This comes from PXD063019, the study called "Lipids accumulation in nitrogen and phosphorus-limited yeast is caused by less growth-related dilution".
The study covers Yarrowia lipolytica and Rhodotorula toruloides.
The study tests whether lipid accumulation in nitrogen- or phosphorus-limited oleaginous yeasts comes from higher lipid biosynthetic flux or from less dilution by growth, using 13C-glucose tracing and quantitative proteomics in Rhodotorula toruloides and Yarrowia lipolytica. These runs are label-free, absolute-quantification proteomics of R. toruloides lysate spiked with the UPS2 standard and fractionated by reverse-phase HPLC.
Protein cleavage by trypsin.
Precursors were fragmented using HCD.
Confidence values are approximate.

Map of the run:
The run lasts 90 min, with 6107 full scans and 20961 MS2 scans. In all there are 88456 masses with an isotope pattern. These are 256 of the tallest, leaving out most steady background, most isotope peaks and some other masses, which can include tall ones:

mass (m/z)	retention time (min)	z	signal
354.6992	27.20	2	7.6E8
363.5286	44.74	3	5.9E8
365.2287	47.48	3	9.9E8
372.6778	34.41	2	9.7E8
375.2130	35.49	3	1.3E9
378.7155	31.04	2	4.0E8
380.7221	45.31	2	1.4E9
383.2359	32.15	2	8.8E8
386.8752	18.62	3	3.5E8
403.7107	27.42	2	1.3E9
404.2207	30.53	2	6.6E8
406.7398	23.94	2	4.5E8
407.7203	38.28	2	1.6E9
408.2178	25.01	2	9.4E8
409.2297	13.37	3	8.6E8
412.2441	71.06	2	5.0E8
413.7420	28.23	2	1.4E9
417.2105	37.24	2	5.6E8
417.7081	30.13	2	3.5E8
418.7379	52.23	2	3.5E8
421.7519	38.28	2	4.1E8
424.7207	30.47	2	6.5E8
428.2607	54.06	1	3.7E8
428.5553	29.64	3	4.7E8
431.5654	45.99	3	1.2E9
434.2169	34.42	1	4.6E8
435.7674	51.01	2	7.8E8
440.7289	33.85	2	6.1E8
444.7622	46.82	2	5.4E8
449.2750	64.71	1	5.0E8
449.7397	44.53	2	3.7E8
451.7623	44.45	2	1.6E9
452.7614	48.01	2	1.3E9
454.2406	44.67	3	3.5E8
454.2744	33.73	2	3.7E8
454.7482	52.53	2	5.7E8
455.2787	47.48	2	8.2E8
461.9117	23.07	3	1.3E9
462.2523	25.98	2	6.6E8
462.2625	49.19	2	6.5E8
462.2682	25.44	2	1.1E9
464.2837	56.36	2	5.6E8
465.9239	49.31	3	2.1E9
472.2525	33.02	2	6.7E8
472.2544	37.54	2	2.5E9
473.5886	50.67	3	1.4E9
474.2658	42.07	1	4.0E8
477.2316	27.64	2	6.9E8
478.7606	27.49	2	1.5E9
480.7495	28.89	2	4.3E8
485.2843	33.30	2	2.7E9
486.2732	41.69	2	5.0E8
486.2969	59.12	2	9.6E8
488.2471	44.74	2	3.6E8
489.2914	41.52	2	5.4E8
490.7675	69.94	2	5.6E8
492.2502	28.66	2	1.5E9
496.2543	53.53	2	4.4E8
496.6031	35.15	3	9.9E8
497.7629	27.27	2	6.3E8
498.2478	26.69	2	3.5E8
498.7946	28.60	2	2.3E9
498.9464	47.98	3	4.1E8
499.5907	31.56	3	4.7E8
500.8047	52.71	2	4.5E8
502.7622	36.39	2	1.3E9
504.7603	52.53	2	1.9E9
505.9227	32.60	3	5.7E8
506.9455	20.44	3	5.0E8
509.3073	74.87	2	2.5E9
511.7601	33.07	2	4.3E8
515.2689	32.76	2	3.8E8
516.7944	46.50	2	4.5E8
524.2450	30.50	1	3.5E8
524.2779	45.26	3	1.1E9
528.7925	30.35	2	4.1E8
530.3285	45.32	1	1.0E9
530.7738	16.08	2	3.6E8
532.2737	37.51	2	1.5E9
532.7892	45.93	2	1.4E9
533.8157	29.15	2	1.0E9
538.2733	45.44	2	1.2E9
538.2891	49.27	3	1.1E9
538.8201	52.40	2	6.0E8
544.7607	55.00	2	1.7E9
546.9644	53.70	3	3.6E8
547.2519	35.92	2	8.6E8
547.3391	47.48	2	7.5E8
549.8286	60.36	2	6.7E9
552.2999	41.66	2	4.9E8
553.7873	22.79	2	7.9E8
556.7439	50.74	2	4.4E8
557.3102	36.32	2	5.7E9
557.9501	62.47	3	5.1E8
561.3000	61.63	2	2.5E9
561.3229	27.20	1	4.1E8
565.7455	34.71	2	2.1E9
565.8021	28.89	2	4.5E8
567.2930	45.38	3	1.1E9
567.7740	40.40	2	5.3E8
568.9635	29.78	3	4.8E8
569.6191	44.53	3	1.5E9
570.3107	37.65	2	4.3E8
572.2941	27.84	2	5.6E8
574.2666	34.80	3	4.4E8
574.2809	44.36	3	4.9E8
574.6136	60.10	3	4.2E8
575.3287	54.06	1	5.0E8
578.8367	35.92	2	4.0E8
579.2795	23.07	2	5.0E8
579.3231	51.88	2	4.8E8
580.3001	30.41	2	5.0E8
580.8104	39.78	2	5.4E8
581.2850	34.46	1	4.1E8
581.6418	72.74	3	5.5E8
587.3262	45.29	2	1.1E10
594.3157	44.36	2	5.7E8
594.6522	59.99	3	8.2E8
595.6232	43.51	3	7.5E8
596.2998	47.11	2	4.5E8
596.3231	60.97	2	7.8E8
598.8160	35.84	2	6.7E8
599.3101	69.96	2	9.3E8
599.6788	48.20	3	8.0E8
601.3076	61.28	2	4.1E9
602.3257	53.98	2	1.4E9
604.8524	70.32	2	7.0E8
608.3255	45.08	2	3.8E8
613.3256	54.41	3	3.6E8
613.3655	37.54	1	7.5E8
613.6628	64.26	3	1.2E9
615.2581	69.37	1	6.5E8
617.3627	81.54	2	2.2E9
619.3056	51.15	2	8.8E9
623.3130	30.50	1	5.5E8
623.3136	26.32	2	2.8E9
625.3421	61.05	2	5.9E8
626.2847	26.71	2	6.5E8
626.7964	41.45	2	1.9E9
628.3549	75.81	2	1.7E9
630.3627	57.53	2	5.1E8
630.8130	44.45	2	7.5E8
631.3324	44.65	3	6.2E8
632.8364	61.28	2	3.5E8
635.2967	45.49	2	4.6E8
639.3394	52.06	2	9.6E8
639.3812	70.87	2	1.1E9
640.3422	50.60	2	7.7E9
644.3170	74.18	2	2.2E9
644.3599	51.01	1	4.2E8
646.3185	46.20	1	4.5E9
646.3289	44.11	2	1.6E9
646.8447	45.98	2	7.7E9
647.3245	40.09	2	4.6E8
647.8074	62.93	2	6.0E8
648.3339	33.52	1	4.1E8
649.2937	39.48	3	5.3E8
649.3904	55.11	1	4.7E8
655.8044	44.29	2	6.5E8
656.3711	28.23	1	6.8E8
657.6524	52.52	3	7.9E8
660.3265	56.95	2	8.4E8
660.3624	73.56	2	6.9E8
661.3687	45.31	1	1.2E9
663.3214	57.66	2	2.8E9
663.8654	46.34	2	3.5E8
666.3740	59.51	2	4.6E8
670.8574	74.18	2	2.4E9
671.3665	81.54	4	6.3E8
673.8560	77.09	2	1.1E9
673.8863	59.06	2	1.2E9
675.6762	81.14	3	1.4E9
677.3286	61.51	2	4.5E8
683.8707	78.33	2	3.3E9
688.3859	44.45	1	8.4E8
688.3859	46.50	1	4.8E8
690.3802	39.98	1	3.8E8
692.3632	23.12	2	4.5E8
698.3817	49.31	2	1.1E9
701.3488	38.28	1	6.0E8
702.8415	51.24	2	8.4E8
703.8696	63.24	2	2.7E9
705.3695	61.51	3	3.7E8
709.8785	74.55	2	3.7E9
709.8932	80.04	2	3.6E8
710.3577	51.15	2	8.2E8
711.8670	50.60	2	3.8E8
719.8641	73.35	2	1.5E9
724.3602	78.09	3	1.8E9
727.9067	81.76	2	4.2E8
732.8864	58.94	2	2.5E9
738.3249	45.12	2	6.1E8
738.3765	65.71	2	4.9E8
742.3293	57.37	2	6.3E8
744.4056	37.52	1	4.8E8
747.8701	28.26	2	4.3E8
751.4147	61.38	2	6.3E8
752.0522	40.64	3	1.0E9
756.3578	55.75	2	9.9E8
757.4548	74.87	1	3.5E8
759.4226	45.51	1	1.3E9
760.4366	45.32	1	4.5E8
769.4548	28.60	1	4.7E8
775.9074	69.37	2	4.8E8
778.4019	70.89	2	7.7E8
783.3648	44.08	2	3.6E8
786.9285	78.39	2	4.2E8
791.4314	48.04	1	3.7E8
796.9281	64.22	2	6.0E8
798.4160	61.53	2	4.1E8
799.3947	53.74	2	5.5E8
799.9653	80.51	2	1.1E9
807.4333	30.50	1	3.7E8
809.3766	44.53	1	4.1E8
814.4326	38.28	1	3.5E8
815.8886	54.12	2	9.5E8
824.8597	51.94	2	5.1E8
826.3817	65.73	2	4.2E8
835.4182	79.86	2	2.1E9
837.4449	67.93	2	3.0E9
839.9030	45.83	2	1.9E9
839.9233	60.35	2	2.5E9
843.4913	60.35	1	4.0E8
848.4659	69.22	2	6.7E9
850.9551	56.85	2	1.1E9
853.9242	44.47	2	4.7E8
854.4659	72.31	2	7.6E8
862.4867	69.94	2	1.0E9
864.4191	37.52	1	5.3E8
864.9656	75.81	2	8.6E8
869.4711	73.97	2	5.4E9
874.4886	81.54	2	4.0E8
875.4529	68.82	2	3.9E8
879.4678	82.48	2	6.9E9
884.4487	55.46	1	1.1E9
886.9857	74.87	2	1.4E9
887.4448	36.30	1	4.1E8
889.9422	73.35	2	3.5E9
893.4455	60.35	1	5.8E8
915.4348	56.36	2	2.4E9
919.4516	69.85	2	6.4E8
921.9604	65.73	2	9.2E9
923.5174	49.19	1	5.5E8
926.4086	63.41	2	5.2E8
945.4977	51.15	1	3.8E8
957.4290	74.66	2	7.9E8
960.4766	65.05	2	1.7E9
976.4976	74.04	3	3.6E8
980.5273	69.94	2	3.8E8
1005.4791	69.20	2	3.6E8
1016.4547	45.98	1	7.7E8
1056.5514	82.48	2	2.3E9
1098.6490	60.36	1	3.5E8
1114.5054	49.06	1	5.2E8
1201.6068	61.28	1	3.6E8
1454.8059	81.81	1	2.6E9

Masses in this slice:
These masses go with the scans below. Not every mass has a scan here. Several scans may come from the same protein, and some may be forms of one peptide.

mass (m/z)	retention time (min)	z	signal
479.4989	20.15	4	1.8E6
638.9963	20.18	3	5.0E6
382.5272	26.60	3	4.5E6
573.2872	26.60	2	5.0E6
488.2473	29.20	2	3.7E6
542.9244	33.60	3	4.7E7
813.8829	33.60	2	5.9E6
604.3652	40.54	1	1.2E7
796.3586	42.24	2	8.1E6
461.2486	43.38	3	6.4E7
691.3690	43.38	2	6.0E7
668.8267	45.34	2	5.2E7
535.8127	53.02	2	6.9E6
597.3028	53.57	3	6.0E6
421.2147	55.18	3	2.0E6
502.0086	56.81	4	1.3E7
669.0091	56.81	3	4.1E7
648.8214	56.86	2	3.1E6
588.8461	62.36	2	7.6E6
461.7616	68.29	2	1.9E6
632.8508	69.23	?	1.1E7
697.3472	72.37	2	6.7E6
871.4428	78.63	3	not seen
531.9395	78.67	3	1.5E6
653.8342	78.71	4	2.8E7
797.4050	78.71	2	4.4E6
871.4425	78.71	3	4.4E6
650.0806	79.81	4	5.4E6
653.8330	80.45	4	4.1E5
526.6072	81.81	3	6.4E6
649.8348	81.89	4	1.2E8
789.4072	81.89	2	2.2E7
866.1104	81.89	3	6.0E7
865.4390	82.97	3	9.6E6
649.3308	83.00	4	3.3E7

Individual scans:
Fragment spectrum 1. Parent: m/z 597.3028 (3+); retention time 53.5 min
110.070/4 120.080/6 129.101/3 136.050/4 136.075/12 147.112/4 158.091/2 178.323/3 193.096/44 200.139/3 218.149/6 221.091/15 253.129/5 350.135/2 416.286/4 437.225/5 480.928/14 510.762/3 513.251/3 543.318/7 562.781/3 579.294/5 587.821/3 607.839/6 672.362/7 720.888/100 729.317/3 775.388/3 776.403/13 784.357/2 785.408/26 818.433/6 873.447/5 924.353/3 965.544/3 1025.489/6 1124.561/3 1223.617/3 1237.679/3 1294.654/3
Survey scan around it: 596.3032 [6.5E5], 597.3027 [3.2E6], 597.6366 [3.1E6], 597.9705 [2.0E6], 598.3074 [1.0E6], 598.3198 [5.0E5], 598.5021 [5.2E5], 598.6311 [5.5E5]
Best match: GYEPEEGLRVEDVVAK
Match confidence: 0.99
Next best: none close
What each peak is: y1 (147.112), y2 (218.149), y4 (416.286), y10 2+ (543.318), y11 2+ (607.839), y12 2+ (672.362), y13 2+ (720.888), y13 3+ (480.928), y14 2+ (785.408), b2 (221.091), b3 (350.135), y1-H2O (129.101), y2-H2O (200.139), y14-H2O 2+ (776.403), a2 (193.096), immonium Y (136.075)

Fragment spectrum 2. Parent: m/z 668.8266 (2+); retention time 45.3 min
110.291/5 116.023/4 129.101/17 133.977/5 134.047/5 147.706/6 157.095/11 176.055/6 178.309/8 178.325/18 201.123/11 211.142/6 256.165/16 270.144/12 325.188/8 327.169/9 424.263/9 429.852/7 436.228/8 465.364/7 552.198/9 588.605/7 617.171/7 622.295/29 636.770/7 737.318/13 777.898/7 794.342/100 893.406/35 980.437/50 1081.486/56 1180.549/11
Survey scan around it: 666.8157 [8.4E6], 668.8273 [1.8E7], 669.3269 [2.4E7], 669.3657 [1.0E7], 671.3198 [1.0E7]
Best match: GVVTSVGDADNFR
Match confidence: 0.99
Next best: none close
What each peak is: y3 (436.228), y5 (622.295), y6 (737.318), y7 (794.342), y8 (893.406), y9 (980.437), y10 (1081.486), y11 (1180.549), b2 (157.095), b3 (256.165), a2 (129.101), internal VT (201.123)

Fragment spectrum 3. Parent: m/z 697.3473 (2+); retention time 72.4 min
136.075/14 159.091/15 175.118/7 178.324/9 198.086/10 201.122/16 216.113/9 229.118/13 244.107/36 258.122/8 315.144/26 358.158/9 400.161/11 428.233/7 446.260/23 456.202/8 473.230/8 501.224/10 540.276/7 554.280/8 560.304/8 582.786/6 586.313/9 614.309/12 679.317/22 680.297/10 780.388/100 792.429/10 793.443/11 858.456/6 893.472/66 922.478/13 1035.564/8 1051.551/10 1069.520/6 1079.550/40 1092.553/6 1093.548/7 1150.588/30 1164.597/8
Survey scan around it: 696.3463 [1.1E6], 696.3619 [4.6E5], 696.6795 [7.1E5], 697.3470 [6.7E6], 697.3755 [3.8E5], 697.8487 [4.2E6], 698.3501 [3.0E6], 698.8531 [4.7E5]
Best match: GWAWLGYNPTTK
Match confidence: 0.99
Next best: none close
What each peak is: y4 (446.260), y5 (560.304), y7 (780.388), y8 (893.472), y9 (1079.550), y9 2+ (540.276), y10 (1150.588), b2 (244.107), b3 (315.144), b4 (501.224), b5 (614.309), a2 (216.113), a4 (473.230), a5 (586.313), internal WA (258.122), immonium Y (136.075), immonium W (159.091)

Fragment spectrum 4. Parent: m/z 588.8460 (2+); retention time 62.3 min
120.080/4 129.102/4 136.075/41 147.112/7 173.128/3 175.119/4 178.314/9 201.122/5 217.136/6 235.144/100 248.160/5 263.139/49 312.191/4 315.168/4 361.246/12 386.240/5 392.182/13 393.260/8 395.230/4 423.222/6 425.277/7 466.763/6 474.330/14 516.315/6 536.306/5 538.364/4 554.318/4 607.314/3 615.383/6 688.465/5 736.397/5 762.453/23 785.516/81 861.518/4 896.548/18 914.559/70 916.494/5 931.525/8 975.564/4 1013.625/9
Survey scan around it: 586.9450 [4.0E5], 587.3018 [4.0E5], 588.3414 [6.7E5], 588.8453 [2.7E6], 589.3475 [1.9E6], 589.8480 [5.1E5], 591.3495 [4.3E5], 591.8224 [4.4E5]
Best match: YVEPTIILTK
Match confidence: 0.99
Next best: none close
What each peak is: y1 (147.112), y2 (248.160), y3 (361.246), y4 (474.330), y6 (688.465), y7 (785.516), y7 2+ (393.260), y8 (914.559), y9 (1013.625), b2 (263.139), b3 (392.182), y1-H2O (129.102), y8-H2O (896.548), a2 (235.144), internal PTI (312.191), internal PTII (425.277), internal PTIIL (538.364), immonium Y (136.075)

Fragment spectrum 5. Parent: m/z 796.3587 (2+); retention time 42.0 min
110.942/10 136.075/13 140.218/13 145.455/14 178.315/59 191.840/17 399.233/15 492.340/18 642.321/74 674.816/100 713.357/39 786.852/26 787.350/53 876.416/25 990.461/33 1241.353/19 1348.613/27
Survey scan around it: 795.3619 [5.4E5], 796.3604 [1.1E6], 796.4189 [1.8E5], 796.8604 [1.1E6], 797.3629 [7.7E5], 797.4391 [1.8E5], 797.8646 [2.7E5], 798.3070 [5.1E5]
Best match: NEPNFNYAPGSPER
Match confidence: 0.90
Next best: none close
What each peak is: y6 (642.321), y7 (713.357), y8 (876.416), y9 (990.461), y12 (1348.613), y12 2+ (674.816), p-H2O 2+ (787.350), immonium Y (136.075)

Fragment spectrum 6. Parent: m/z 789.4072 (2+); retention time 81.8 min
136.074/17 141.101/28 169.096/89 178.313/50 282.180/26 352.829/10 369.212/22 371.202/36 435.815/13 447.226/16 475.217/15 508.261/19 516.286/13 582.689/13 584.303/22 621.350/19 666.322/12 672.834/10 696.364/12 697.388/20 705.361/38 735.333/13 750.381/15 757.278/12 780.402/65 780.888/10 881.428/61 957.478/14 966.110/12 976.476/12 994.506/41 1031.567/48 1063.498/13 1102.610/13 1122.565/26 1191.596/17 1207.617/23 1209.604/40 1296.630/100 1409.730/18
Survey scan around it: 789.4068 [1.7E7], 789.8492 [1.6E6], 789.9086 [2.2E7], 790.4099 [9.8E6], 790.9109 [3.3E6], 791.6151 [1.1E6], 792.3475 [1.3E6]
Best match: PAISSQIMELHHSK
Match confidence: 0.99
Next best: none close
What each peak is: y3 (371.202), y4 (508.261), y5 (621.350), y6 (750.381), y7 (881.428), y8 (994.506), y9 (1122.565), y10 (1209.604), y11 (1296.630), y12 (1409.730), y12 2+ (705.361), b2 (169.096), b3 (282.180), b4 (369.212), b6 (584.303), b7 (697.388), b9 (957.478), b11 (1207.617), b12 2+ (672.834), y10-H2O (1191.596), y12-H2O 2+ (696.364), a2 (141.101), p-H2O 2+ (780.402), p-NH3 2+ (780.888)

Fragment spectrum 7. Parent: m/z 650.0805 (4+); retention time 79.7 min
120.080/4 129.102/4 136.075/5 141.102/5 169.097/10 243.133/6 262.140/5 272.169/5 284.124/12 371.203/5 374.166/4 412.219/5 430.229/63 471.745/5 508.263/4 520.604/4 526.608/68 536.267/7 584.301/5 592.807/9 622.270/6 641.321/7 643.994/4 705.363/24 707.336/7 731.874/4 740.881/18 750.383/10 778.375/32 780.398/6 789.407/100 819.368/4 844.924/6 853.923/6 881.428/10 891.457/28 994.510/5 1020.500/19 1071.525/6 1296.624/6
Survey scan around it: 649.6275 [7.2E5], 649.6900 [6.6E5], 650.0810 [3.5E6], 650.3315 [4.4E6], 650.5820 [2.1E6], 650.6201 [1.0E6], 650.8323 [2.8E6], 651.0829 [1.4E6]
Compared with scan 6, this peptide measures about 1019.49 Da heavier. Recurring here: scan 6's y3, y4, y6, y7, y8, y11 and y12 2+.
Best match: LPFAYN(deam)ALEPAISSQIMELHHSK
Match confidence: 0.80
Next best: none close
What each peak is: y3 (371.203), y4 (508.263), y6 (750.383), y7 (881.428), y8 (994.510), y11 (1296.624), y12 2+ (705.363), y13 2+ (740.881), y14 2+ (789.407), y14 3+ (526.608), y15 2+ (853.923), b6 (707.336), b7 (778.375), b8 (891.457), b9 (1020.500), y1-H2O (129.102), y13-H2O 2+ (731.874), y14-H2O 2+ (780.398), y15-H2O 2+ (844.924), internal PA-CO (141.102), internal PA (169.097), internal LE (243.133), internal PAISSQ (584.301), immonium F (120.080), immonium Y (136.075)

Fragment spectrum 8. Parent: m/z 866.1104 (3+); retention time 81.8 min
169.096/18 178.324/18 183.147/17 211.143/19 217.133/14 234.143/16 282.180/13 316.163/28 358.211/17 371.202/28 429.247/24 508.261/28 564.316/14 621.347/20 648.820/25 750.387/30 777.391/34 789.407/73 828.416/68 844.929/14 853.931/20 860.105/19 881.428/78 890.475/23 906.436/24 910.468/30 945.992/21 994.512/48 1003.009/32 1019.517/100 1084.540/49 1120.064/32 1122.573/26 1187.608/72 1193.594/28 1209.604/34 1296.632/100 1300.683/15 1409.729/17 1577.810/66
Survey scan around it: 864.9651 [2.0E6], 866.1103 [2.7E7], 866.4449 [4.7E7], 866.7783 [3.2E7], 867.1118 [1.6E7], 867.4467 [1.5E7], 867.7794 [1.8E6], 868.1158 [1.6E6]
Compared with scan 6, the neutral mass is about 1018.51 Da heavier. The two peak together, so the shorter may have broken off the longer in the ion source. The peaks in common include that scan's y5, y6, y7, y8, y9, y10, y11 and y12. Shifted by that mass: scan 6's b2 to 1187.608 (b11 here), b3 to 1300.683 (b12 here).
Best match: LPFAYNALEPAISSQIMELHHSK
Match confidence: 0.99
Next best: none close
What each peak is: y2 (234.143), y3 (371.202), y4 (508.261), y5 (621.347), y6 (750.387), y7 (881.428), y8 (994.512), y9 (1122.573), y10 (1209.604), y11 (1296.632), y11 2+ (648.820), y12 (1409.729), y14 (1577.810), y14 2+ (789.407), y15 2+ (853.931), y16 2+ (910.468), y17 2+ (945.992), y18 2+ (1003.009), y19 2+ (1084.540), y20 2+ (1120.064), y21 2+ (1193.594), y22 3+ (828.416), b2 (211.143), b3 (358.211), b4 (429.247), b7 (777.391), b8 (890.475), b9 (1019.517), b11 (1187.608), b12 (1300.683), y15-H2O 2+ (844.929), a2 (183.147), p-H2O 3+ (860.105), internal PA (169.096), internal PAI (282.180), internal PFA (316.163)

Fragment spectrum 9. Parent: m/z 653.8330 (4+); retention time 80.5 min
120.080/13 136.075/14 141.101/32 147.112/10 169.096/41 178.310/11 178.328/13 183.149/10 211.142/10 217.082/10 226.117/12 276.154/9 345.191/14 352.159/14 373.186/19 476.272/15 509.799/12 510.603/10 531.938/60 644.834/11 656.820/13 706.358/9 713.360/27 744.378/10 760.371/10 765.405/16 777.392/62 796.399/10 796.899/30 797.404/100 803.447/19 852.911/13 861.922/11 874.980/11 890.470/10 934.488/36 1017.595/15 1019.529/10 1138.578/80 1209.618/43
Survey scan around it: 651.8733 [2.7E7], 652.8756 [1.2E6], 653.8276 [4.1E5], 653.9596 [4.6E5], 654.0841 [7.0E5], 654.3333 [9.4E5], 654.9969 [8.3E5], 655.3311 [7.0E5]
Relative to scan 8, this peptide measures about 15.99 Da heavier. Shared peaks include that scan's b2, b7, b8 and b9. Moved by the same mass, divided by the ion's charge: that scan's y9 to 1138.578, y11 2+ to 656.820, y14 2+ to 797.404, y15 2+ to 861.922.
Best match: LPFAYNALEPAISSQIM(ox)ELHHSK
Match confidence: 0.90
Next best: none close
What each peak is: y1 (147.112), y9 (1138.578), y11 2+ (656.820), y12 2+ (713.360), y14 2+ (797.404), y14 3+ (531.938), y15 2+ (861.922), b2 (211.142), b6 (706.358), b7 (777.392), b8 (890.470), b9 (1019.529), y14-CH4SO 2+ (765.405), y15-H2O 2+ (852.911), b7-NH3 (760.371), a2 (183.149), internal PA-CO (141.101), internal PA (169.096), immonium F (120.080), immonium Y (136.075)

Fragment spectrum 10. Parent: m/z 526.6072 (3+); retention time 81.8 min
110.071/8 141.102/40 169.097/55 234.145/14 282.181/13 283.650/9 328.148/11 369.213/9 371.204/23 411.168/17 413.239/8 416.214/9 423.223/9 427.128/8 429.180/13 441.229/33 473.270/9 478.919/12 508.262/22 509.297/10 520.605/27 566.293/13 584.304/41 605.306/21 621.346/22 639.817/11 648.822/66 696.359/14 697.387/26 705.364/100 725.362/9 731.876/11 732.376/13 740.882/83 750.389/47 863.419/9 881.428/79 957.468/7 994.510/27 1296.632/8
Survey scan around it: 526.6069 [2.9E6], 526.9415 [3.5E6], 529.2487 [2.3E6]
The same neutral mass as scan 6, at another charge and at about the same time. Shared peaks include scan 6's y3, y4, y5, y6, y7, y8, y11 and y12 2+.
Best match: PAISSQIMELHHSK
Match confidence: 0.99
Next best: none close
What each peak is: y2 (234.145), y3 (371.204), y4 (508.262), y5 (621.346), y6 (750.389), y7 (881.428), y8 (994.510), y10 2+ (605.306), y11 (1296.632), y11 2+ (648.822), y12 2+ (705.364), y13 2+ (740.882), b2 (169.097), b3 (282.181), b4 (369.213), b6 (584.304), b7 (697.387), b9 (957.468), y6-H2O (732.376), y7-H2O (863.419), y11-H2O 2+ (639.817), y12-H2O 2+ (696.359), y13-H2O 2+ (731.876), b6-H2O (566.293), a2 (141.102), p-H2O 3+ (520.605), internal ISSQ (416.214), immonium H (110.071)

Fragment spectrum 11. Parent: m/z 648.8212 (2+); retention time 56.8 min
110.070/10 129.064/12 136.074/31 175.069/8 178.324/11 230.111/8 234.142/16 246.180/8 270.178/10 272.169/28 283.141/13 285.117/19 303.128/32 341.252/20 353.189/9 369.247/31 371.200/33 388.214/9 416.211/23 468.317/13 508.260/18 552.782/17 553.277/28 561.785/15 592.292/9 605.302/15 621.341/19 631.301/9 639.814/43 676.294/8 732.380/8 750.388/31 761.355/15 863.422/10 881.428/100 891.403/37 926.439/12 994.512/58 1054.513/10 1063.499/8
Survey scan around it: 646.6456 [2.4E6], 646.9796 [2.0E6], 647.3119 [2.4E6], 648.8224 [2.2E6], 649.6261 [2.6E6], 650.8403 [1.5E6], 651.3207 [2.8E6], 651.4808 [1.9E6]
Relative to scan 10, the neutral mass is about 281.17 Da lighter. Recurring here: that scan's y2, y3, y4, y5, y6, y7, y8 and y10 2+. Shifted by that mass: that scan's b6 to 303.128 (b3 here), b7 to 416.211 (b4 here), b9 to 676.294 (b6 here).
Best match: SSQIMELHHSK
Match confidence: 0.99
Next best: none close
What each peak is: y2 (234.142), y3 (371.200), y4 (508.260), y5 (621.341), y6 (750.388), y7 (881.428), y8 (994.512), y9 2+ (561.785), y10 2+ (605.302), b2 (175.069), b3 (303.128), b4 (416.211), b6 (676.294), b8 (926.439), b9 (1063.499), y3-H2O (353.189), y6-H2O (732.380), y7-H2O (863.422), y9-H2O 2+ (552.782), y9-NH3 2+ (553.277), b3-H2O (285.117), a4 (388.214), p-H2O 2+ (639.814), immonium H (110.070)

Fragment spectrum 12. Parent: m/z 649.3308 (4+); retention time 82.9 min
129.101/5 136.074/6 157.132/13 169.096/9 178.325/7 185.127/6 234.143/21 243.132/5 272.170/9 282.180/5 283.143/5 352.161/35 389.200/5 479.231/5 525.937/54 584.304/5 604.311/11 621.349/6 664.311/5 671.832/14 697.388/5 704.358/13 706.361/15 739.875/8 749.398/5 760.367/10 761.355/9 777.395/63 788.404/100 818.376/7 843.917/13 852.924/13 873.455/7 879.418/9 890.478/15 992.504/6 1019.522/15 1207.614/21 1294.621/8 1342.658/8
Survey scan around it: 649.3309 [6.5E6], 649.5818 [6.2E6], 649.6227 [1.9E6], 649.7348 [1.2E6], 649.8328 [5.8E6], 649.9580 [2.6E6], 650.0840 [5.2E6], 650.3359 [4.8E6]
Relative to scan 9, the neutral mass is about 18.01 Da lighter. The peaks in common include that scan's b6, b7, b8 and b9. Moved by the same mass, divided by the ion's charge: that scan's y12 2+ to 704.358, y14 2+ to 788.404, y14 3+ to 525.937, y15 2+ to 852.924.
Best match: LPFAYNALEPAISSQIM(ox)E(-h2o)LHHSK
Match confidence: 0.80
Next best: none close
What each peak is: y2 (234.143), y5 (621.349), y7 (879.418), y8 (992.504), y11 (1294.621), y12 2+ (704.358), y13 2+ (739.875), y14 2+ (788.404), y14 3+ (525.937), y15 2+ (852.924), b6 (706.361), b7 (777.395), b8 (890.478), b9 (1019.522), y1-H2O (129.101), y15-H2O 2+ (843.917), b7-NH3 (760.367), b8-NH3 (873.455), a7 (749.398), internal AL-CO (157.132), internal PA (169.096), internal AL (185.127), internal LE (243.132), internal PAI (282.180), internal PFAY (479.231), internal PAISSQ (584.304), internal PFAYNA (664.311), immonium Y (136.074)

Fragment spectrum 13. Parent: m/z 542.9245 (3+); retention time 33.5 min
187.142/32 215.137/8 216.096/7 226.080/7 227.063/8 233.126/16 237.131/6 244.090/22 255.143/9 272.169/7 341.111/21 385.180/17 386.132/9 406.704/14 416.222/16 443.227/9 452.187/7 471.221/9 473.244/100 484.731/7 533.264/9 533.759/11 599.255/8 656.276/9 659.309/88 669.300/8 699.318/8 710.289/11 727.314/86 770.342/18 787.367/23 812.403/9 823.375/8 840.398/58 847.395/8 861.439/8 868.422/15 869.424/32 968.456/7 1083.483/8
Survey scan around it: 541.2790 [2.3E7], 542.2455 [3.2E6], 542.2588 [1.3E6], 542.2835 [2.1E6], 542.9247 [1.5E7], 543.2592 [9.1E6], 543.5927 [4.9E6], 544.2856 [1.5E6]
Best match: NEAHFGAIQDAGGSPR
Match confidence: 0.99
Next best: none close
What each peak is: y2 (272.169), y4 (416.222), y5 (473.244), y7 (659.309), y8 (787.367), b2 (244.090), b4 (452.187), b5 (599.255), b6 (656.276), b7 (727.314), b8 (840.398), b9 (968.456), b9 2+ (484.731), b10 (1083.483), y2-NH3 (255.143), y8-NH3 (770.342), y8-H2O 2+ (385.180), b2-H2O (226.080), b2-NH3 (227.063), b7-NH3 (710.289), b8-NH3 (823.375), b14-H2O 2+ (669.300), a2 (216.096), a7 (699.318), a8 (812.403)

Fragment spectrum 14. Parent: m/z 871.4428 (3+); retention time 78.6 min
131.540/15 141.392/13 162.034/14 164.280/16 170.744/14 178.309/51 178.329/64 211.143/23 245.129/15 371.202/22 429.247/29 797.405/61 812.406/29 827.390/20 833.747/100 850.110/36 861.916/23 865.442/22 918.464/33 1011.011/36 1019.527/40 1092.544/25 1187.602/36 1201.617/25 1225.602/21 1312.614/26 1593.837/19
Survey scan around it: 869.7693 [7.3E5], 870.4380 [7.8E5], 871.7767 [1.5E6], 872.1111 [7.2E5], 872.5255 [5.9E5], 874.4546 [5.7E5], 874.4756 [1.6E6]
The same neutral mass as scan 9, at another charge, but 2 min earlier. Shared peaks include that scan's b2, b9, y14 2+ and y15 2+.
Best match: LPFAYNALEPAISSQIM(ox)ELHHSK
Match confidence: 0.90
Next best: none close
What each peak is: y3 (371.202), y10 (1225.602), y11 (1312.614), y14 2+ (797.405), y15 2+ (861.916), y16 2+ (918.464), y18 2+ (1011.011), y19 2+ (1092.544), y21 2+ (1201.617), y22 3+ (833.747), b2 (211.143), b4 (429.247), b9 (1019.527), b11 (1187.602), p-CH4SO 3+ (850.110), p-H2O 3+ (865.442), internal PF (245.129)

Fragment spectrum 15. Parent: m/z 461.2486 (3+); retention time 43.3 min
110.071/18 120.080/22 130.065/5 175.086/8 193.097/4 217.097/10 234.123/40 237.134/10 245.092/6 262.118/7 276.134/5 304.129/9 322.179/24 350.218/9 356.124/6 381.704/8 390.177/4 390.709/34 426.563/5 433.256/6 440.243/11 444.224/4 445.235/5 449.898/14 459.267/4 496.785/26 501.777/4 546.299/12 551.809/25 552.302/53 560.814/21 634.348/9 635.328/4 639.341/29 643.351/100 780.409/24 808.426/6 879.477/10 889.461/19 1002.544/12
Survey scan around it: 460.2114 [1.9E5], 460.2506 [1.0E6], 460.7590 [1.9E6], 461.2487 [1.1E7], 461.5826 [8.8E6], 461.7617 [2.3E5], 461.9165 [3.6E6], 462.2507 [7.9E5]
Best match: NFQLVHPSANVR
Match confidence: 0.99
Next best: none close
What each peak is: y4 (459.267), y5 (546.299), y6 (643.351), y6 2+ (322.179), y7 (780.409), y7 2+ (390.709), y8 (879.477), y8 2+ (440.243), y9 2+ (496.785), y10 2+ (560.814), y11 2+ (634.348), b2 (262.118), b3 (390.177), y7-H2O 2+ (381.704), y10-H2O 2+ (551.809), y10-NH3 2+ (552.302), b2-NH3 (245.092), a2 (234.123), internal VH (237.134), internal FQ (276.134), internal LVH (350.218), immonium H (110.071), immonium F (120.080)

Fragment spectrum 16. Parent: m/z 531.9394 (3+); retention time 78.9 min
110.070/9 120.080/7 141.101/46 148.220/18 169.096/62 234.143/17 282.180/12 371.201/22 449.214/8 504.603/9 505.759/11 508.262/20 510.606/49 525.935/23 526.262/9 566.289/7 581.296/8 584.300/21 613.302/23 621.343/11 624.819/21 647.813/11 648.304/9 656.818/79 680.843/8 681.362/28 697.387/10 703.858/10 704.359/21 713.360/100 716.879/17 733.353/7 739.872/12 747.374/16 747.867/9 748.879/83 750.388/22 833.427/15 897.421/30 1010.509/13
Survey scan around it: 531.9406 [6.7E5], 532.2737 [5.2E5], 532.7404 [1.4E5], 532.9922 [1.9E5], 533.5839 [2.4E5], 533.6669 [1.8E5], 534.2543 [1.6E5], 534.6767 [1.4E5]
Compared with scan 6, the neutral mass is about 16.00 Da heavier. The peaks in common include scan 6's b2, b3, b6, b7, y3, y4, y5 and y6. Shifted by that mass, divided by the ion's charge: that scan's b12 2+ to 680.843, y7 to 897.421, y8 to 1010.509, y12 2+ to 713.360.
Best match: PAISSQIM(ox)ELHHSK
Match confidence: 0.99
Next best: none close
What each peak is: y2 (234.143), y3 (371.201), y4 (508.262), y5 (621.343), y6 (750.388), y7 (897.421), y7 2+ (449.214), y8 (1010.509), y8 2+ (505.759), y10 2+ (613.302), y11 2+ (656.818), y12 2+ (713.360), y13 2+ (748.879), b2 (169.096), b3 (282.180), b6 (584.300), b7 (697.387), b12 2+ (680.843), y6-NH3 (733.353), y7-CH4SO (833.427), y11-CH4SO 2+ (624.819), y11-H2O 2+ (647.813), y11-NH3 2+ (648.304), y12-CH4SO 2+ (681.362), y12-H2O 2+ (704.359), y13-CH4SO 2+ (716.879), y13-H2O 2+ (739.872), b6-H2O (566.289), a2 (141.101), p-CH4SO 3+ (510.606), p-H2O 3+ (525.935), p-NH3 3+ (526.262), immonium H (110.070)

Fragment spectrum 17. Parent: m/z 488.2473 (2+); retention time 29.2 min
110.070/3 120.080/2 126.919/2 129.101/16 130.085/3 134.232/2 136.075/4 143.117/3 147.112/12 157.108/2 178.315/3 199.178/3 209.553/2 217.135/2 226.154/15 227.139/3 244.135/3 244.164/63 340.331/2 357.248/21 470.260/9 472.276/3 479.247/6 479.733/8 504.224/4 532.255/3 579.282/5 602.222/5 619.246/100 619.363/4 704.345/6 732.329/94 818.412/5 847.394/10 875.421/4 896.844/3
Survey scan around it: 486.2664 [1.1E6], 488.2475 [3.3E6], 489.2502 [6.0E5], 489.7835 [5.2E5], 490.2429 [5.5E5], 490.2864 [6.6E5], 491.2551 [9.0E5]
Best match: unidentified

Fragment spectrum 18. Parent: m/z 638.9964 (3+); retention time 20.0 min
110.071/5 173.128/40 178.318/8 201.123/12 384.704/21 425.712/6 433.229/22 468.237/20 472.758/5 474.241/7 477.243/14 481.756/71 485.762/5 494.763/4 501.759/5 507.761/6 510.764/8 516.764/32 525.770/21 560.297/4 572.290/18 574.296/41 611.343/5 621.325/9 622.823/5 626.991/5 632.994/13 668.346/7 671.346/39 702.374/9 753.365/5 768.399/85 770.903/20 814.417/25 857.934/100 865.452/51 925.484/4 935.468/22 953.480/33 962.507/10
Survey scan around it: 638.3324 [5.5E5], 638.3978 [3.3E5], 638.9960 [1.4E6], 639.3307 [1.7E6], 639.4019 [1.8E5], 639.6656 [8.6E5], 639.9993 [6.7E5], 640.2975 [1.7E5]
Best match: SISSHRPTSPPPPSQSPR
Match confidence: 0.50
Next best: SLSSHRPTSPPPPSQSPR - 0.50
Mass alone cannot separate the I and L versions.
What each peak is, assuming the first: y5 (574.296), y6 (671.346), y7 (768.399), y7 2+ (384.704), y8 (865.452), y8 2+ (433.229), y9 (962.507), y9 2+ (481.756), y13 2+ (702.374), y14 2+ (770.903), y15 2+ (814.417), y16 2+ (857.934), y16 3+ (572.290), b2 (201.123), b6 (668.346), b9 (953.480), b9 2+ (477.243), b10 2+ (525.770), b12 2+ (622.823), b9-H2O (935.468), b9-H2O 2+ (468.237), b10-H2O 2+ (516.764), a2 (173.128), a9 (925.484), p-H2O 3+ (632.994), immonium H (110.071)

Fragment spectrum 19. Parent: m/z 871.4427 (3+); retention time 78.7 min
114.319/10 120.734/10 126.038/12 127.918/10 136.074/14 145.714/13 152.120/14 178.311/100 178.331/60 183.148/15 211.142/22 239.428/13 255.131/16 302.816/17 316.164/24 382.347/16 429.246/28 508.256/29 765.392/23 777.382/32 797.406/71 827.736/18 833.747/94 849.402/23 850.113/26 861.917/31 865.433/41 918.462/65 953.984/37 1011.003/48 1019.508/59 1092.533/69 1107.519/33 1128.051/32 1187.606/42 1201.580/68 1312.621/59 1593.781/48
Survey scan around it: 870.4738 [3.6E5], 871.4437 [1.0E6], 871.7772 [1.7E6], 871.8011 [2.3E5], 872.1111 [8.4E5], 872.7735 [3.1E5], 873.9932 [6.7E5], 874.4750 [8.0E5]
The same precursor as scan 14 and at about the same time. Recurring here: that scan's b11, y11, y14 2+, y15 2+, y16 2+, y18 2+, y19 2+ and y22 3+.
Best match: LPFAYNALEPAISSQIM(ox)ELHHSK
Match confidence: 0.99
Next best: none close
What each peak is: y4 (508.256), y11 (1312.621), y14 (1593.781), y14 2+ (797.406), y15 2+ (861.917), y16 2+ (918.462), y17 2+ (953.984), y18 2+ (1011.003), y19 2+ (1092.533), y20 2+ (1128.051), y21 2+ (1201.580), y22 3+ (833.747), b2 (211.142), b4 (429.246), b7 (777.382), b9 (1019.508), b11 (1187.606), a2 (183.148), p-H2O 3+ (865.433), internal PFA (316.164), immonium Y (136.074)

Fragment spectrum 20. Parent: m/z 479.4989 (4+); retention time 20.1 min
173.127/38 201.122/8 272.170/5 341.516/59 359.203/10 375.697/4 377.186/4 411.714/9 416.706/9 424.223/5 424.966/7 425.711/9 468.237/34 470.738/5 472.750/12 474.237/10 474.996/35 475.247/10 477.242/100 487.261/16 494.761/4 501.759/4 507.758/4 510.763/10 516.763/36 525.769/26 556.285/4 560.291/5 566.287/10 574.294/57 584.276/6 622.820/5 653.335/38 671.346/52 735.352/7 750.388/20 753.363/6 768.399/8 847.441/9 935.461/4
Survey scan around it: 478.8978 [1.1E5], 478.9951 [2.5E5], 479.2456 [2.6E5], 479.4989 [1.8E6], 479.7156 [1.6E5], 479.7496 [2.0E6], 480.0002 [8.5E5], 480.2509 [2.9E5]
Best match: SISSHRPTSPPPPSQSPR
Match confidence: 0.50
Next best: SLSSHRPTSPPPPSQSPR - 0.50
Mass alone cannot separate the I and L versions.
What each peak is, assuming the first: y2 (272.170), y3 (359.203), y4 (487.261), y5 (574.294), y6 (671.346), y7 (768.399), b2 (201.122), b9 2+ (477.242), b10 2+ (525.769), b12 2+ (622.820), y5-H2O (556.285), y6-H2O (653.335), y7-H2O (750.388), y7-H2O 2+ (375.697), y8-H2O (847.441), y8-H2O 2+ (424.223), y9-H2O 2+ (472.750), b9-H2O (935.461), b9-H2O 2+ (468.237), b10-H2O 2+ (516.763), a2 (173.127), p-H2O 4+ (474.996), p-NH3 4+ (475.247)

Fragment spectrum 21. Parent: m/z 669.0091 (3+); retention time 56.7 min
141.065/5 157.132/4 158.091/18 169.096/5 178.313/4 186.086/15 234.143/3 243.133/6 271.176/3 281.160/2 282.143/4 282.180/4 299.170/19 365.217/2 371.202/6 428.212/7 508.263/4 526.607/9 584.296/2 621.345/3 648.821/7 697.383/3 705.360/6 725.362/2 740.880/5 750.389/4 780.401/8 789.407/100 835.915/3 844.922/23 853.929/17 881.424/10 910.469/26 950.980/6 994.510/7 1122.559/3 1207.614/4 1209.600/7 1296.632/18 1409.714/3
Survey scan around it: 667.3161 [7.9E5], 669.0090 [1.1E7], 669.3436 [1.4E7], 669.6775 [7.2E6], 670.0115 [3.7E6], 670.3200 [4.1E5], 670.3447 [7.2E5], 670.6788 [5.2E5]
Relative to scan 6, this peptide measures about 427.21 Da heavier. The peaks in common include scan 6's y6, y7, y8, y9, y10, y11, y12 and y12 2+.
Best match: NALEPAISSQIMELHHSK
Match confidence: 0.99
Next best: none close
What each peak is: y2 (234.143), y3 (371.202), y4 (508.263), y5 (621.345), y6 (750.389), y7 (881.424), y8 (994.510), y9 (1122.559), y10 (1209.600), y11 (1296.632), y11 2+ (648.821), y12 (1409.714), y12 2+ (705.360), y13 2+ (740.880), y14 2+ (789.407), y15 2+ (853.929), y16 2+ (910.469), b2 (186.086), b3 (299.170), b4 (428.212), y14-H2O 2+ (780.401), y15-H2O 2+ (844.922), b3-H2O (281.160), b3-NH3 (282.143), a2 (158.091), a3 (271.176), internal PA (169.096), internal LE (243.133), internal PAI (282.180)

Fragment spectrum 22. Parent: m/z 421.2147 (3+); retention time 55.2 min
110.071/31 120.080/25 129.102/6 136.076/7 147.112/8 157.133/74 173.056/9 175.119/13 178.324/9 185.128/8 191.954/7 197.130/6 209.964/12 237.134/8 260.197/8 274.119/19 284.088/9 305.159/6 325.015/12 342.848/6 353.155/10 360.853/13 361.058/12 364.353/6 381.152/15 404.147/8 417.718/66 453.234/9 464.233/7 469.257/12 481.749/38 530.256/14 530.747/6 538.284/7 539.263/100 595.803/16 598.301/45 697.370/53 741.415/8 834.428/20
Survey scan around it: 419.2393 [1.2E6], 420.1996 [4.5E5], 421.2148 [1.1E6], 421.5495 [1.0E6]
Best match: ALDGAHVEFFR
Match confidence: 0.99
Next best: none close
What each peak is: y1 (175.119), y3 (469.257), y4 (598.301), y5 (697.370), y6 (834.428), y6 2+ (417.718), y7 2+ (453.234), y8 2+ (481.749), y9 2+ (539.263), y10 2+ (595.803), b2 (185.128), y2-NH3 (305.159), y9-H2O 2+ (530.256), y9-NH3 2+ (530.747), a2 (157.133), internal DG (173.056), internal HV (237.134), internal DGAH (381.152), immonium H (110.071), immonium F (120.080)

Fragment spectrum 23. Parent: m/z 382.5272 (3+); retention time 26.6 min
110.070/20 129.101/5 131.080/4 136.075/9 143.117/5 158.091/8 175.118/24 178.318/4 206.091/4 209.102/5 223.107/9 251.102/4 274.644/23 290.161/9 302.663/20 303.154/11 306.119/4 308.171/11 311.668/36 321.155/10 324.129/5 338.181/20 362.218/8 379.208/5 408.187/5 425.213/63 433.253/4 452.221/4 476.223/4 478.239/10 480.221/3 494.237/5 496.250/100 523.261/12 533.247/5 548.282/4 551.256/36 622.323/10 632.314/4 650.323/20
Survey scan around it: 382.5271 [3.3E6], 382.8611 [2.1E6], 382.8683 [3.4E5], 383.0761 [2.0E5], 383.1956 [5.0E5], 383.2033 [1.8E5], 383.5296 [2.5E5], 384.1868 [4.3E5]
Best match: GIHADGVASYR
Match confidence: 0.99
Next best: none close
What each peak is: y1 (175.118), y2 (338.181), y3 (425.213), y4 (496.250), b3 (308.171), b4 (379.208), b5 (494.237), b6 (551.256), b7 (650.323), y1-NH3 (158.091), y2-NH3 (321.155), y3-NH3 (408.187), y4-H2O (478.239), b3-H2O (290.161), b5-H2O (476.223), b6-H2O (533.247), b7-H2O (632.314), a2 (143.117), a6 (523.261), internal HA (209.102), internal SY-CO (223.107), internal SY (251.102), internal HAD (324.129), immonium H (110.070), immonium Y (136.075)

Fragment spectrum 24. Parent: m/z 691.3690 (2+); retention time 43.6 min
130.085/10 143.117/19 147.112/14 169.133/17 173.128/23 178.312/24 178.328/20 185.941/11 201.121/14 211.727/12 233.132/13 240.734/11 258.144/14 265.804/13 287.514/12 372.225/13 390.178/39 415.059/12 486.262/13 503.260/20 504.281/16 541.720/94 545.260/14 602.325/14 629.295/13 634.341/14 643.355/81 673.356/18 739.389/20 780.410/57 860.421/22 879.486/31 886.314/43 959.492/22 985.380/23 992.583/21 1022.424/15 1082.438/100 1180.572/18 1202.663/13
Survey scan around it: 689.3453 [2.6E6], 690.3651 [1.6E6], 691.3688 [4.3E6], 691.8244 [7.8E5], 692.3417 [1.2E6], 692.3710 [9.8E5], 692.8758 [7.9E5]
The same neutral mass as scan 15, at another charge and at about the same time. Recurring here: scan 15's b3, y6, y7, y8 and y11 2+.
Best match: NFQLVHPSANVR
Match confidence: 0.90
Next best: none close
What each peak is: y6 (643.355), y7 (780.410), y8 (879.486), y9 (992.583), y11 2+ (634.341), b3 (390.178), b4 (503.260), b5 (602.325), b6 (739.389)

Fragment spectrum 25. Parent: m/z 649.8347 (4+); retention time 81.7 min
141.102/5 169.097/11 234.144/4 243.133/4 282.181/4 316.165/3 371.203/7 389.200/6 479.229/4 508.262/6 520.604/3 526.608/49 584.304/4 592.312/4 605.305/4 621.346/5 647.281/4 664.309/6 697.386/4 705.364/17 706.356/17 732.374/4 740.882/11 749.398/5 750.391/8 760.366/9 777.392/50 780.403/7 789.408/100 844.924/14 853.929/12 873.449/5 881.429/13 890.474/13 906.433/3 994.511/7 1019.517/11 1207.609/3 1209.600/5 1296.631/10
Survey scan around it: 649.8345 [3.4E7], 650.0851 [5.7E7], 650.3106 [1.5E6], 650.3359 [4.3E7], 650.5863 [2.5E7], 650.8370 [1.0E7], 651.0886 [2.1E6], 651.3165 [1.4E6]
The same neutral mass as scan 8, in a different charge state and at about the same time. Recurring here: scan 8's y5, y6, y7, y8, y10, y11, y14 2+ and y15 2+.
Best match: LPFAYNALEPAISSQIMELHHSK
Match confidence: 0.98
Next best: none close
What each peak is: y2 (234.144), y3 (371.203), y4 (508.262), y5 (621.346), y6 (750.391), y7 (881.429), y8 (994.511), y10 (1209.600), y10 2+ (605.305), y11 (1296.631), y12 2+ (705.364), y13 2+ (740.882), y14 2+ (789.408), y14 3+ (526.608), y15 2+ (853.929), b5 (592.312), b6 (706.356), b7 (777.392), b8 (890.474), b9 (1019.517), y6-H2O (732.374), y14-H2O 2+ (780.403), y15-H2O 2+ (844.924), b7-NH3 (760.366), b8-NH3 (873.449), a7 (749.398), internal PA-CO (141.102), internal PA (169.097), internal LE (243.133), internal PAI (282.181), internal PFA (316.165), internal PFAY (479.229), internal PAISSQ (584.304), internal PFAYNA (664.309)

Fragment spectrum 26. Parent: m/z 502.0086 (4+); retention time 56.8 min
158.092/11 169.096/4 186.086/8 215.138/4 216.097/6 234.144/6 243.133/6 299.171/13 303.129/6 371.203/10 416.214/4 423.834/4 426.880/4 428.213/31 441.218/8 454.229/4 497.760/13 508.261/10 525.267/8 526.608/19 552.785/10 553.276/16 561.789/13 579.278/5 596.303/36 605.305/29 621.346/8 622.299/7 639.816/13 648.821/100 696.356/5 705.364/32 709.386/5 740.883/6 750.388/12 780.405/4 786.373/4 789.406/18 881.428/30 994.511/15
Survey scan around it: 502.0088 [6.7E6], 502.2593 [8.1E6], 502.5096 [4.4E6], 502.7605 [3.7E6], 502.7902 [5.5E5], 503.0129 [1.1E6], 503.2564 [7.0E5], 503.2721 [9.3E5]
The same neutral mass as scan 21, at another charge and at about the same time. The peaks in common include scan 21's y5, y6, y7, y8, y11 2+, y12 2+, y13 2+ and y14 2+.
Best match: NALEPAISSQIMELHHSK
Match confidence: 0.99
Next best: none close
What each peak is: y2 (234.144), y3 (371.203), y4 (508.261), y5 (621.346), y6 (750.388), y7 (881.428), y7 2+ (441.218), y8 (994.511), y8 2+ (497.760), y9 2+ (561.789), y10 2+ (605.305), y11 2+ (648.821), y12 2+ (705.364), y13 2+ (740.883), y14 2+ (789.406), y14 3+ (526.608), b2 (186.086), b3 (299.171), b4 (428.213), b5 (525.267), b6 (596.303), b7 (709.386), y9-H2O 2+ (552.785), y9-NH3 2+ (553.276), y11-H2O 2+ (639.816), y12-H2O 2+ (696.356), y14-H2O 2+ (780.405), b6-NH3 (579.278), a2 (158.092), internal PA (169.096), internal LE-CO (215.138), internal SQ (216.097), internal LE (243.133), internal SSQ (303.129), internal ISSQ (416.214)

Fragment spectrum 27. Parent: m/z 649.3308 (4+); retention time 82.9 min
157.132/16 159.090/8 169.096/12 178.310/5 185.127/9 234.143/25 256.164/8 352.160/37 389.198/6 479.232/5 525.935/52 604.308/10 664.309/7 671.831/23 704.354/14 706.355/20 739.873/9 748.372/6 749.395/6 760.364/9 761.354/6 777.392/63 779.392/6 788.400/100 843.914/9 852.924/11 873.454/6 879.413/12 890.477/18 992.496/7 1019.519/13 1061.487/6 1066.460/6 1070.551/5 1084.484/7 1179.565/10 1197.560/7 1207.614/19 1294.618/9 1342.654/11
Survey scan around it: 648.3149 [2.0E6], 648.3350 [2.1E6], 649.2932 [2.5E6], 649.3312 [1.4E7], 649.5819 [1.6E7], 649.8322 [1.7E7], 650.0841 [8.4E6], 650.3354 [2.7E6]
Best match: LPFAYNALEPAISSQIME(-h2o)LH(ox)HSK
Match confidence: 0.35
Next best: LPFAYNALEPAISSQIME(-h2o)LHH(ox)SK - 0.35; LPFAYNALEPAISSQIM(ox)E(-h2o)LHHSK - 0.10
The doubt is over which residue is modified.
What each peak is, assuming the first: y2 (234.143), y6 (748.372), y7 (879.413), y8 (992.496), y11 (1294.618), y12 2+ (704.354), y13 2+ (739.873), y14 2+ (788.400), y14 3+ (525.935), y15 2+ (852.924), b6 (706.355), b7 (777.392), b8 (890.477), b9 (1019.519), y14-H2O 2+ (779.392), y15-H2O 2+ (843.914), b7-NH3 (760.364), b8-NH3 (873.454), a7 (749.395), internal AL-CO (157.132), internal PA (169.096), internal AL (185.127), internal PFAY (479.232), internal PFAYNA (664.309)

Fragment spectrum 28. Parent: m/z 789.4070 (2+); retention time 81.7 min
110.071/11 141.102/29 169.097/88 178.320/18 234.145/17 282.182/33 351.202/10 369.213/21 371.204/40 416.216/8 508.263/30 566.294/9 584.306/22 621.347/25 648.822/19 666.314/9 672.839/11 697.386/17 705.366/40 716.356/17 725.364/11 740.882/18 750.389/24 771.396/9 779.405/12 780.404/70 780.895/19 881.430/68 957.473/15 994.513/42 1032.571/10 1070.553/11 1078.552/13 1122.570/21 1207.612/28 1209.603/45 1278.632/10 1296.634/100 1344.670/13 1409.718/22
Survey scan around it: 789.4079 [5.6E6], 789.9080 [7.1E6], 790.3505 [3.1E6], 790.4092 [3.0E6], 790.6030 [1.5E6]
The same neutral mass as scan 10, at another charge and at about the same time. Recurring here: that scan's y5, y6, y7, y8, y11, y11 2+, y12 2+ and y13 2+.
Best match: PAISSQIMELHHSK
Match confidence: 0.99
Next best: none close
What each peak is: y2 (234.145), y3 (371.204), y4 (508.263), y5 (621.347), y6 (750.389), y7 (881.430), y8 (994.513), y9 (1122.570), y10 (1209.603), y11 (1296.634), y11 2+ (648.822), y12 (1409.718), y12 2+ (705.366), y13 2+ (740.882), b2 (169.097), b3 (282.182), b4 (369.213), b6 (584.306), b7 (697.386), b9 (957.473), b10 (1070.553), b11 (1207.612), b12 (1344.670), b12 2+ (672.839), b13 2+ (716.356), y11-H2O (1278.632), b4-H2O (351.202), b6-H2O (566.294), a2 (141.102), p-H2O 2+ (780.404), p-NH3 2+ (780.895), internal ISSQ (416.216), immonium H (110.071)

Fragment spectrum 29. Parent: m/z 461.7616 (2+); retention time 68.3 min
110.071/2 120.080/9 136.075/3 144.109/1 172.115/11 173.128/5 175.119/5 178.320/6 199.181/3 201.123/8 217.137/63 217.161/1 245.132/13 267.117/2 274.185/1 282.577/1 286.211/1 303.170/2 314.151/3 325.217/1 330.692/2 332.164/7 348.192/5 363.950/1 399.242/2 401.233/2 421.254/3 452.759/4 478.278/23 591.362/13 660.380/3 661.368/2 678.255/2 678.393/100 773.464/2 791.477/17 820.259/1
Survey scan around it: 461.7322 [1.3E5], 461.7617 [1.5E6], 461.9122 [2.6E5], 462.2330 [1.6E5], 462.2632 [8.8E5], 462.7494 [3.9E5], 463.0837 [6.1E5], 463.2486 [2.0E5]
Best match: MLSLGFVR
Match confidence: 0.99
Next best: none close
What each peak is: y1 (175.119), y2 (274.185), y3 (421.254), y4 (478.278), y5 (591.362), y6 (678.393), y7 (791.477), b2 (245.132), b3 (332.164), y6-H2O (660.380), y6-NH3 (661.368), y6-H2O 2+ (330.692), y7-H2O (773.464), b3-H2O (314.151), a2 (217.137), p-H2O 2+ (452.759), internal LS-CO (173.128), internal LS (201.123), immonium F (120.080)

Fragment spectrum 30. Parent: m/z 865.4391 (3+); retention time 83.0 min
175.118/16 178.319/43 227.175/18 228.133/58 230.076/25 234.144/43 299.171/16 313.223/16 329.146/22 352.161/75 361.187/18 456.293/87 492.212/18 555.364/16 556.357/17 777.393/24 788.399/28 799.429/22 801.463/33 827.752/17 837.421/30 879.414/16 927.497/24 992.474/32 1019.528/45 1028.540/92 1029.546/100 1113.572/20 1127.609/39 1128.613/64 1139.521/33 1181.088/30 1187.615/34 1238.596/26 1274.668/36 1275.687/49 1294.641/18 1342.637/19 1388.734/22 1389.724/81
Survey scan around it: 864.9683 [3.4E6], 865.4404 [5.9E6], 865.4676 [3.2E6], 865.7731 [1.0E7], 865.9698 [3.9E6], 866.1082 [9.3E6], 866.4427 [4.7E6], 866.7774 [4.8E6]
Best match: LPFAYNALEPAISSQIM(ox)E(-h2o)LHHSK
Match confidence: 0.25
Next best: none close
What each peak is: y2 (234.144), y7 (879.414), y11 (1294.641), y14 2+ (788.399), b7 (777.393), b9 (1019.528), b11 (1187.615), b21 2+ (1181.088)

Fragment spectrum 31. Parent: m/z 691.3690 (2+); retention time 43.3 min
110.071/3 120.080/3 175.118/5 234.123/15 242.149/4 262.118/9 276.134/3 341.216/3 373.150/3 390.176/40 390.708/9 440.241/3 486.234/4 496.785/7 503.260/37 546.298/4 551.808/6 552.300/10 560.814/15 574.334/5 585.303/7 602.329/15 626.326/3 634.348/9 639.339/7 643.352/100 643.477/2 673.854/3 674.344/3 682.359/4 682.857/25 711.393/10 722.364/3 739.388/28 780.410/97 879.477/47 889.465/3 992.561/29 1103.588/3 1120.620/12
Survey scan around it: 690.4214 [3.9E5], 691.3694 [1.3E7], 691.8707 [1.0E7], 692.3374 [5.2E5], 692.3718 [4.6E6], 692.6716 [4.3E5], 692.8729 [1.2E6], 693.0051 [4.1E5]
Same precursor as scan 24 and at about the same time. Shared peaks include that scan's b4, b5, b6, y6, y7, y8, y9 and y11 2+.
Best match: NFQLVHPSANVR
Match confidence: 0.99
Next best: none close
What each peak is: y1 (175.118), y5 (546.298), y6 (643.352), y7 (780.410), y7 2+ (390.708), y8 (879.477), y8 2+ (440.241), y9 (992.561), y9 2+ (496.785), y10 (1120.620), y10 2+ (560.814), y11 2+ (634.348), b2 (262.118), b3 (390.176), b4 (503.260), b5 (602.329), b6 (739.388), y6-NH3 (626.326), y10-NH3 (1103.588), y10-H2O 2+ (551.808), y10-NH3 2+ (552.300), b3-NH3 (373.150), b4-NH3 (486.234), b5-NH3 (585.303), b6-NH3 (722.364), a2 (234.123), a5 (574.334), a6 (711.393), p-H2O 2+ (682.359), p-NH3 2+ (682.857), internal QL (242.149), internal FQ (276.134), internal QLV (341.216), immonium H (110.071), immonium F (120.080)

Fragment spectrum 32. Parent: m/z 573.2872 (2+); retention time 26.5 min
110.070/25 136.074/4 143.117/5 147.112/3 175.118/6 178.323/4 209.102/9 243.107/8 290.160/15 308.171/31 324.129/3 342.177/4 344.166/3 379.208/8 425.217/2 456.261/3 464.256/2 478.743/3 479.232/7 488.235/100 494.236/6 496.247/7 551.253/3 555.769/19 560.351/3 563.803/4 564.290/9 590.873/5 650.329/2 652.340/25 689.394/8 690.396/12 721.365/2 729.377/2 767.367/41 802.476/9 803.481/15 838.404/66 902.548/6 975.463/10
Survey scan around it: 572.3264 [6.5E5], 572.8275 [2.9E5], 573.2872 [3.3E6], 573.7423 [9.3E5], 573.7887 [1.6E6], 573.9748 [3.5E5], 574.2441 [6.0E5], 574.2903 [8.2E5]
Same neutral mass as scan 23, in a different charge state and at about the same time. Shared peaks include that scan's b3, b4, b5, b6, b7, y1, y3 and y4.
Best match: GIHADGVASYR
Match confidence: 0.99
Next best: none close
What each peak is: y1 (175.118), y3 (425.217), y4 (496.247), y6 (652.340), y7 (767.367), y8 (838.404), y9 (975.463), y9 2+ (488.235), b3 (308.171), b4 (379.208), b5 (494.236), b6 (551.253), b7 (650.329), b8 (721.365), b3-H2O (290.160), a2 (143.117), p-H2O 2+ (564.290), internal HA (209.102), internal HAD (324.129), immonium H (110.070), immonium Y (136.074)
Probable second peptide in the scan: GGQVLEVTGRK (2+), giving y1 (147.112), b3 (243.107), b4 (342.177), y5 (560.351), y6 (689.394), y7 (802.476)

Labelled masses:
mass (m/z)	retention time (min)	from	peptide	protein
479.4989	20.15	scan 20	SISSHRPTSPPPPSQSPR (I or L uncertain)	Actin cross-linking (A0A0K3CM22)
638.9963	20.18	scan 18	SISSHRPTSPPPPSQSPR (I or L uncertain)	Actin cross-linking (A0A0K3CM22)
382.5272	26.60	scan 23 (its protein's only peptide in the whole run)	GIHADGVASYR	BY PROTMAP: gi|472583726|gb|EMS21350.1| mitochondrial carrier protein, family 25 [Rhodosporidium toruloides NP11] gi|647403222|emb|CDR49364.1| RHTO0S26e00254g1_1 [Rhodosporidium toruloides] (A0A0K3CC76) (rests on one peptide)
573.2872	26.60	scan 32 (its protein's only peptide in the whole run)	GIHADGVASYR	BY PROTMAP: gi|472583726|gb|EMS21350.1| mitochondrial carrier protein, family 25 [Rhodosporidium toruloides NP11] gi|647403222|emb|CDR49364.1| RHTO0S26e00254g1_1 [Rhodosporidium toruloides] (A0A0K3CC76) (rests on one peptide)
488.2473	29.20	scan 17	unknown	-
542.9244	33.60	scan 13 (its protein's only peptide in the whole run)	NEAHFGAIQDAGGSPR	BY PROTMAP: gi|472588149|gb|EMS25621.1| NAD dependent oxidoreductase [Rhodosporidium toruloides NP11] gi|647395935|emb|CDR37846.1| RHTO0S03e00276g1_1 [Rhodosporidium toruloides] (A0A0K3CI78) (rests on one peptide)
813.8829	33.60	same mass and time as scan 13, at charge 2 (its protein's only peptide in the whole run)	NEAHFGAIQDAGGSPR	BY PROTMAP: gi|472588149|gb|EMS25621.1| NAD dependent oxidoreductase [Rhodosporidium toruloides NP11] gi|647395935|emb|CDR37846.1| RHTO0S03e00276g1_1 [Rhodosporidium toruloides] (A0A0K3CI78) (rests on one peptide)
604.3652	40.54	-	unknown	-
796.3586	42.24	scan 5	NEPNFNYAPGSPER	Multifunctional fusion protein (A0A0K3C438)
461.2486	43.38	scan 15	NFQLVHPSANVR	Multifunctional fusion protein (A0A0K3C438)
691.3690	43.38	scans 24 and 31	NFQLVHPSANVR	Multifunctional fusion protein (A0A0K3C438)
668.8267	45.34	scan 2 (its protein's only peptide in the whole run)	GVVTSVGDADNFR	TNase-like domain-containing protein (A0A2S9ZZB8) (rests on one peptide)
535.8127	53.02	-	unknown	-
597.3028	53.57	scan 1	GYEPEEGLRVEDVVAK	Actin cross-linking (A0A0K3CM22)
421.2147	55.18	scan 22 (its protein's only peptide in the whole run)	ALDGAHVEFFR	Phospho-2-dehydro-3-deoxyheptonate aldolase (A0A0K3CLR7) (rests on one peptide)
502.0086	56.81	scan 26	NALEPAISSQIMELHHSK	Superoxide dismutase (A0A2T0A5F0)
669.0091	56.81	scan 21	NALEPAISSQIMELHHSK	Superoxide dismutase (A0A2T0A5F0)
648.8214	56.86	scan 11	SSQIMELHHSK	Superoxide dismutase (A0A2T0A5F0)
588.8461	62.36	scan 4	YVEPTIILTK	Multifunctional fusion protein (A0A0K3C438)
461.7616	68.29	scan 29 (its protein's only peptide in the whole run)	MLSLGFVR	Proteophosphoglycan ppg4 (A0A2T0AD27) (rests on one peptide)
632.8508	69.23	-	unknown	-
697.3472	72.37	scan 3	GWAWLGYNPTTK	Superoxide dismutase (A0A2T0A5F0)
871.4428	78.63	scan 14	LPFAYNALEPAISSQIM(ox)ELHHSK	Superoxide dismutase (A0A2T0A5F0)
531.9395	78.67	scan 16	PAISSQIM(ox)ELHHSK	Superoxide dismutase (A0A2T0A5F0)
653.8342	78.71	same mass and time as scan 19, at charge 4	LPFAYNALEPAISSQIM(ox)ELHHSK	Superoxide dismutase (A0A2T0A5F0)
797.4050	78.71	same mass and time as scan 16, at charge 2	PAISSQIM(ox)ELHHSK	Superoxide dismutase (A0A2T0A5F0)
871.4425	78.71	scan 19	LPFAYNALEPAISSQIM(ox)ELHHSK	Superoxide dismutase (A0A2T0A5F0)
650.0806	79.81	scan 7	LPFAYN(deam)ALEPAISSQIMELHHSK (uncertain)	Superoxide dismutase (A0A2T0A5F0), if the peptide is right
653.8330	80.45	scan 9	LPFAYNALEPAISSQIM(ox)ELHHSK	Superoxide dismutase (A0A2T0A5F0)
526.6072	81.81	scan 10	PAISSQIMELHHSK	Superoxide dismutase (A0A2T0A5F0)
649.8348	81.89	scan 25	LPFAYNALEPAISSQIMELHHSK	Superoxide dismutase (A0A2T0A5F0)
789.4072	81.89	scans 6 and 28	PAISSQIMELHHSK	Superoxide dismutase (A0A2T0A5F0)
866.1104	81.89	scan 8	LPFAYNALEPAISSQIMELHHSK	Superoxide dismutase (A0A2T0A5F0)
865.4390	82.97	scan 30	LPFAYNALEPAISSQIM(ox)E(-h2o)LHHSK (only a guess)	Superoxide dismutase (A0A2T0A5F0), if the peptide is right
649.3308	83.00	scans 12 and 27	LPFAYNALEPAISSQIM(ox)E(-h2o)LHHSK (uncertain)	Superoxide dismutase (A0A2T0A5F0), if the peptide is right

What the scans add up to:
- Scans 1, 18 and 20: 2 peptides of Actin cross-linking (FGENESH: predicted gene_14.115, A0A0K3CM22). These scans cover residues 25-42 and 468-483 of its 768 residues.
- Scans 3, 6, 8, 9, 10, 11, 14, 16, 19, 21, 25, 26, 27 and 28: 5 peptides of Superoxide dismutase (AAT19DRAFT_15909, A0A2T0A5F0). These scans cover residues 22-44 and 141-152 of its 212 residues. Scans 7, 12 and 30 may belong here too.
- Scans 4, 5, 15, 24 and 31: 3 peptides of Multifunctional fusion protein (FGENESH: predicted gene_1.180, A0A0K3C438). These scans cover residues 16-29, 308-319 and 418-427 of its 555 residues.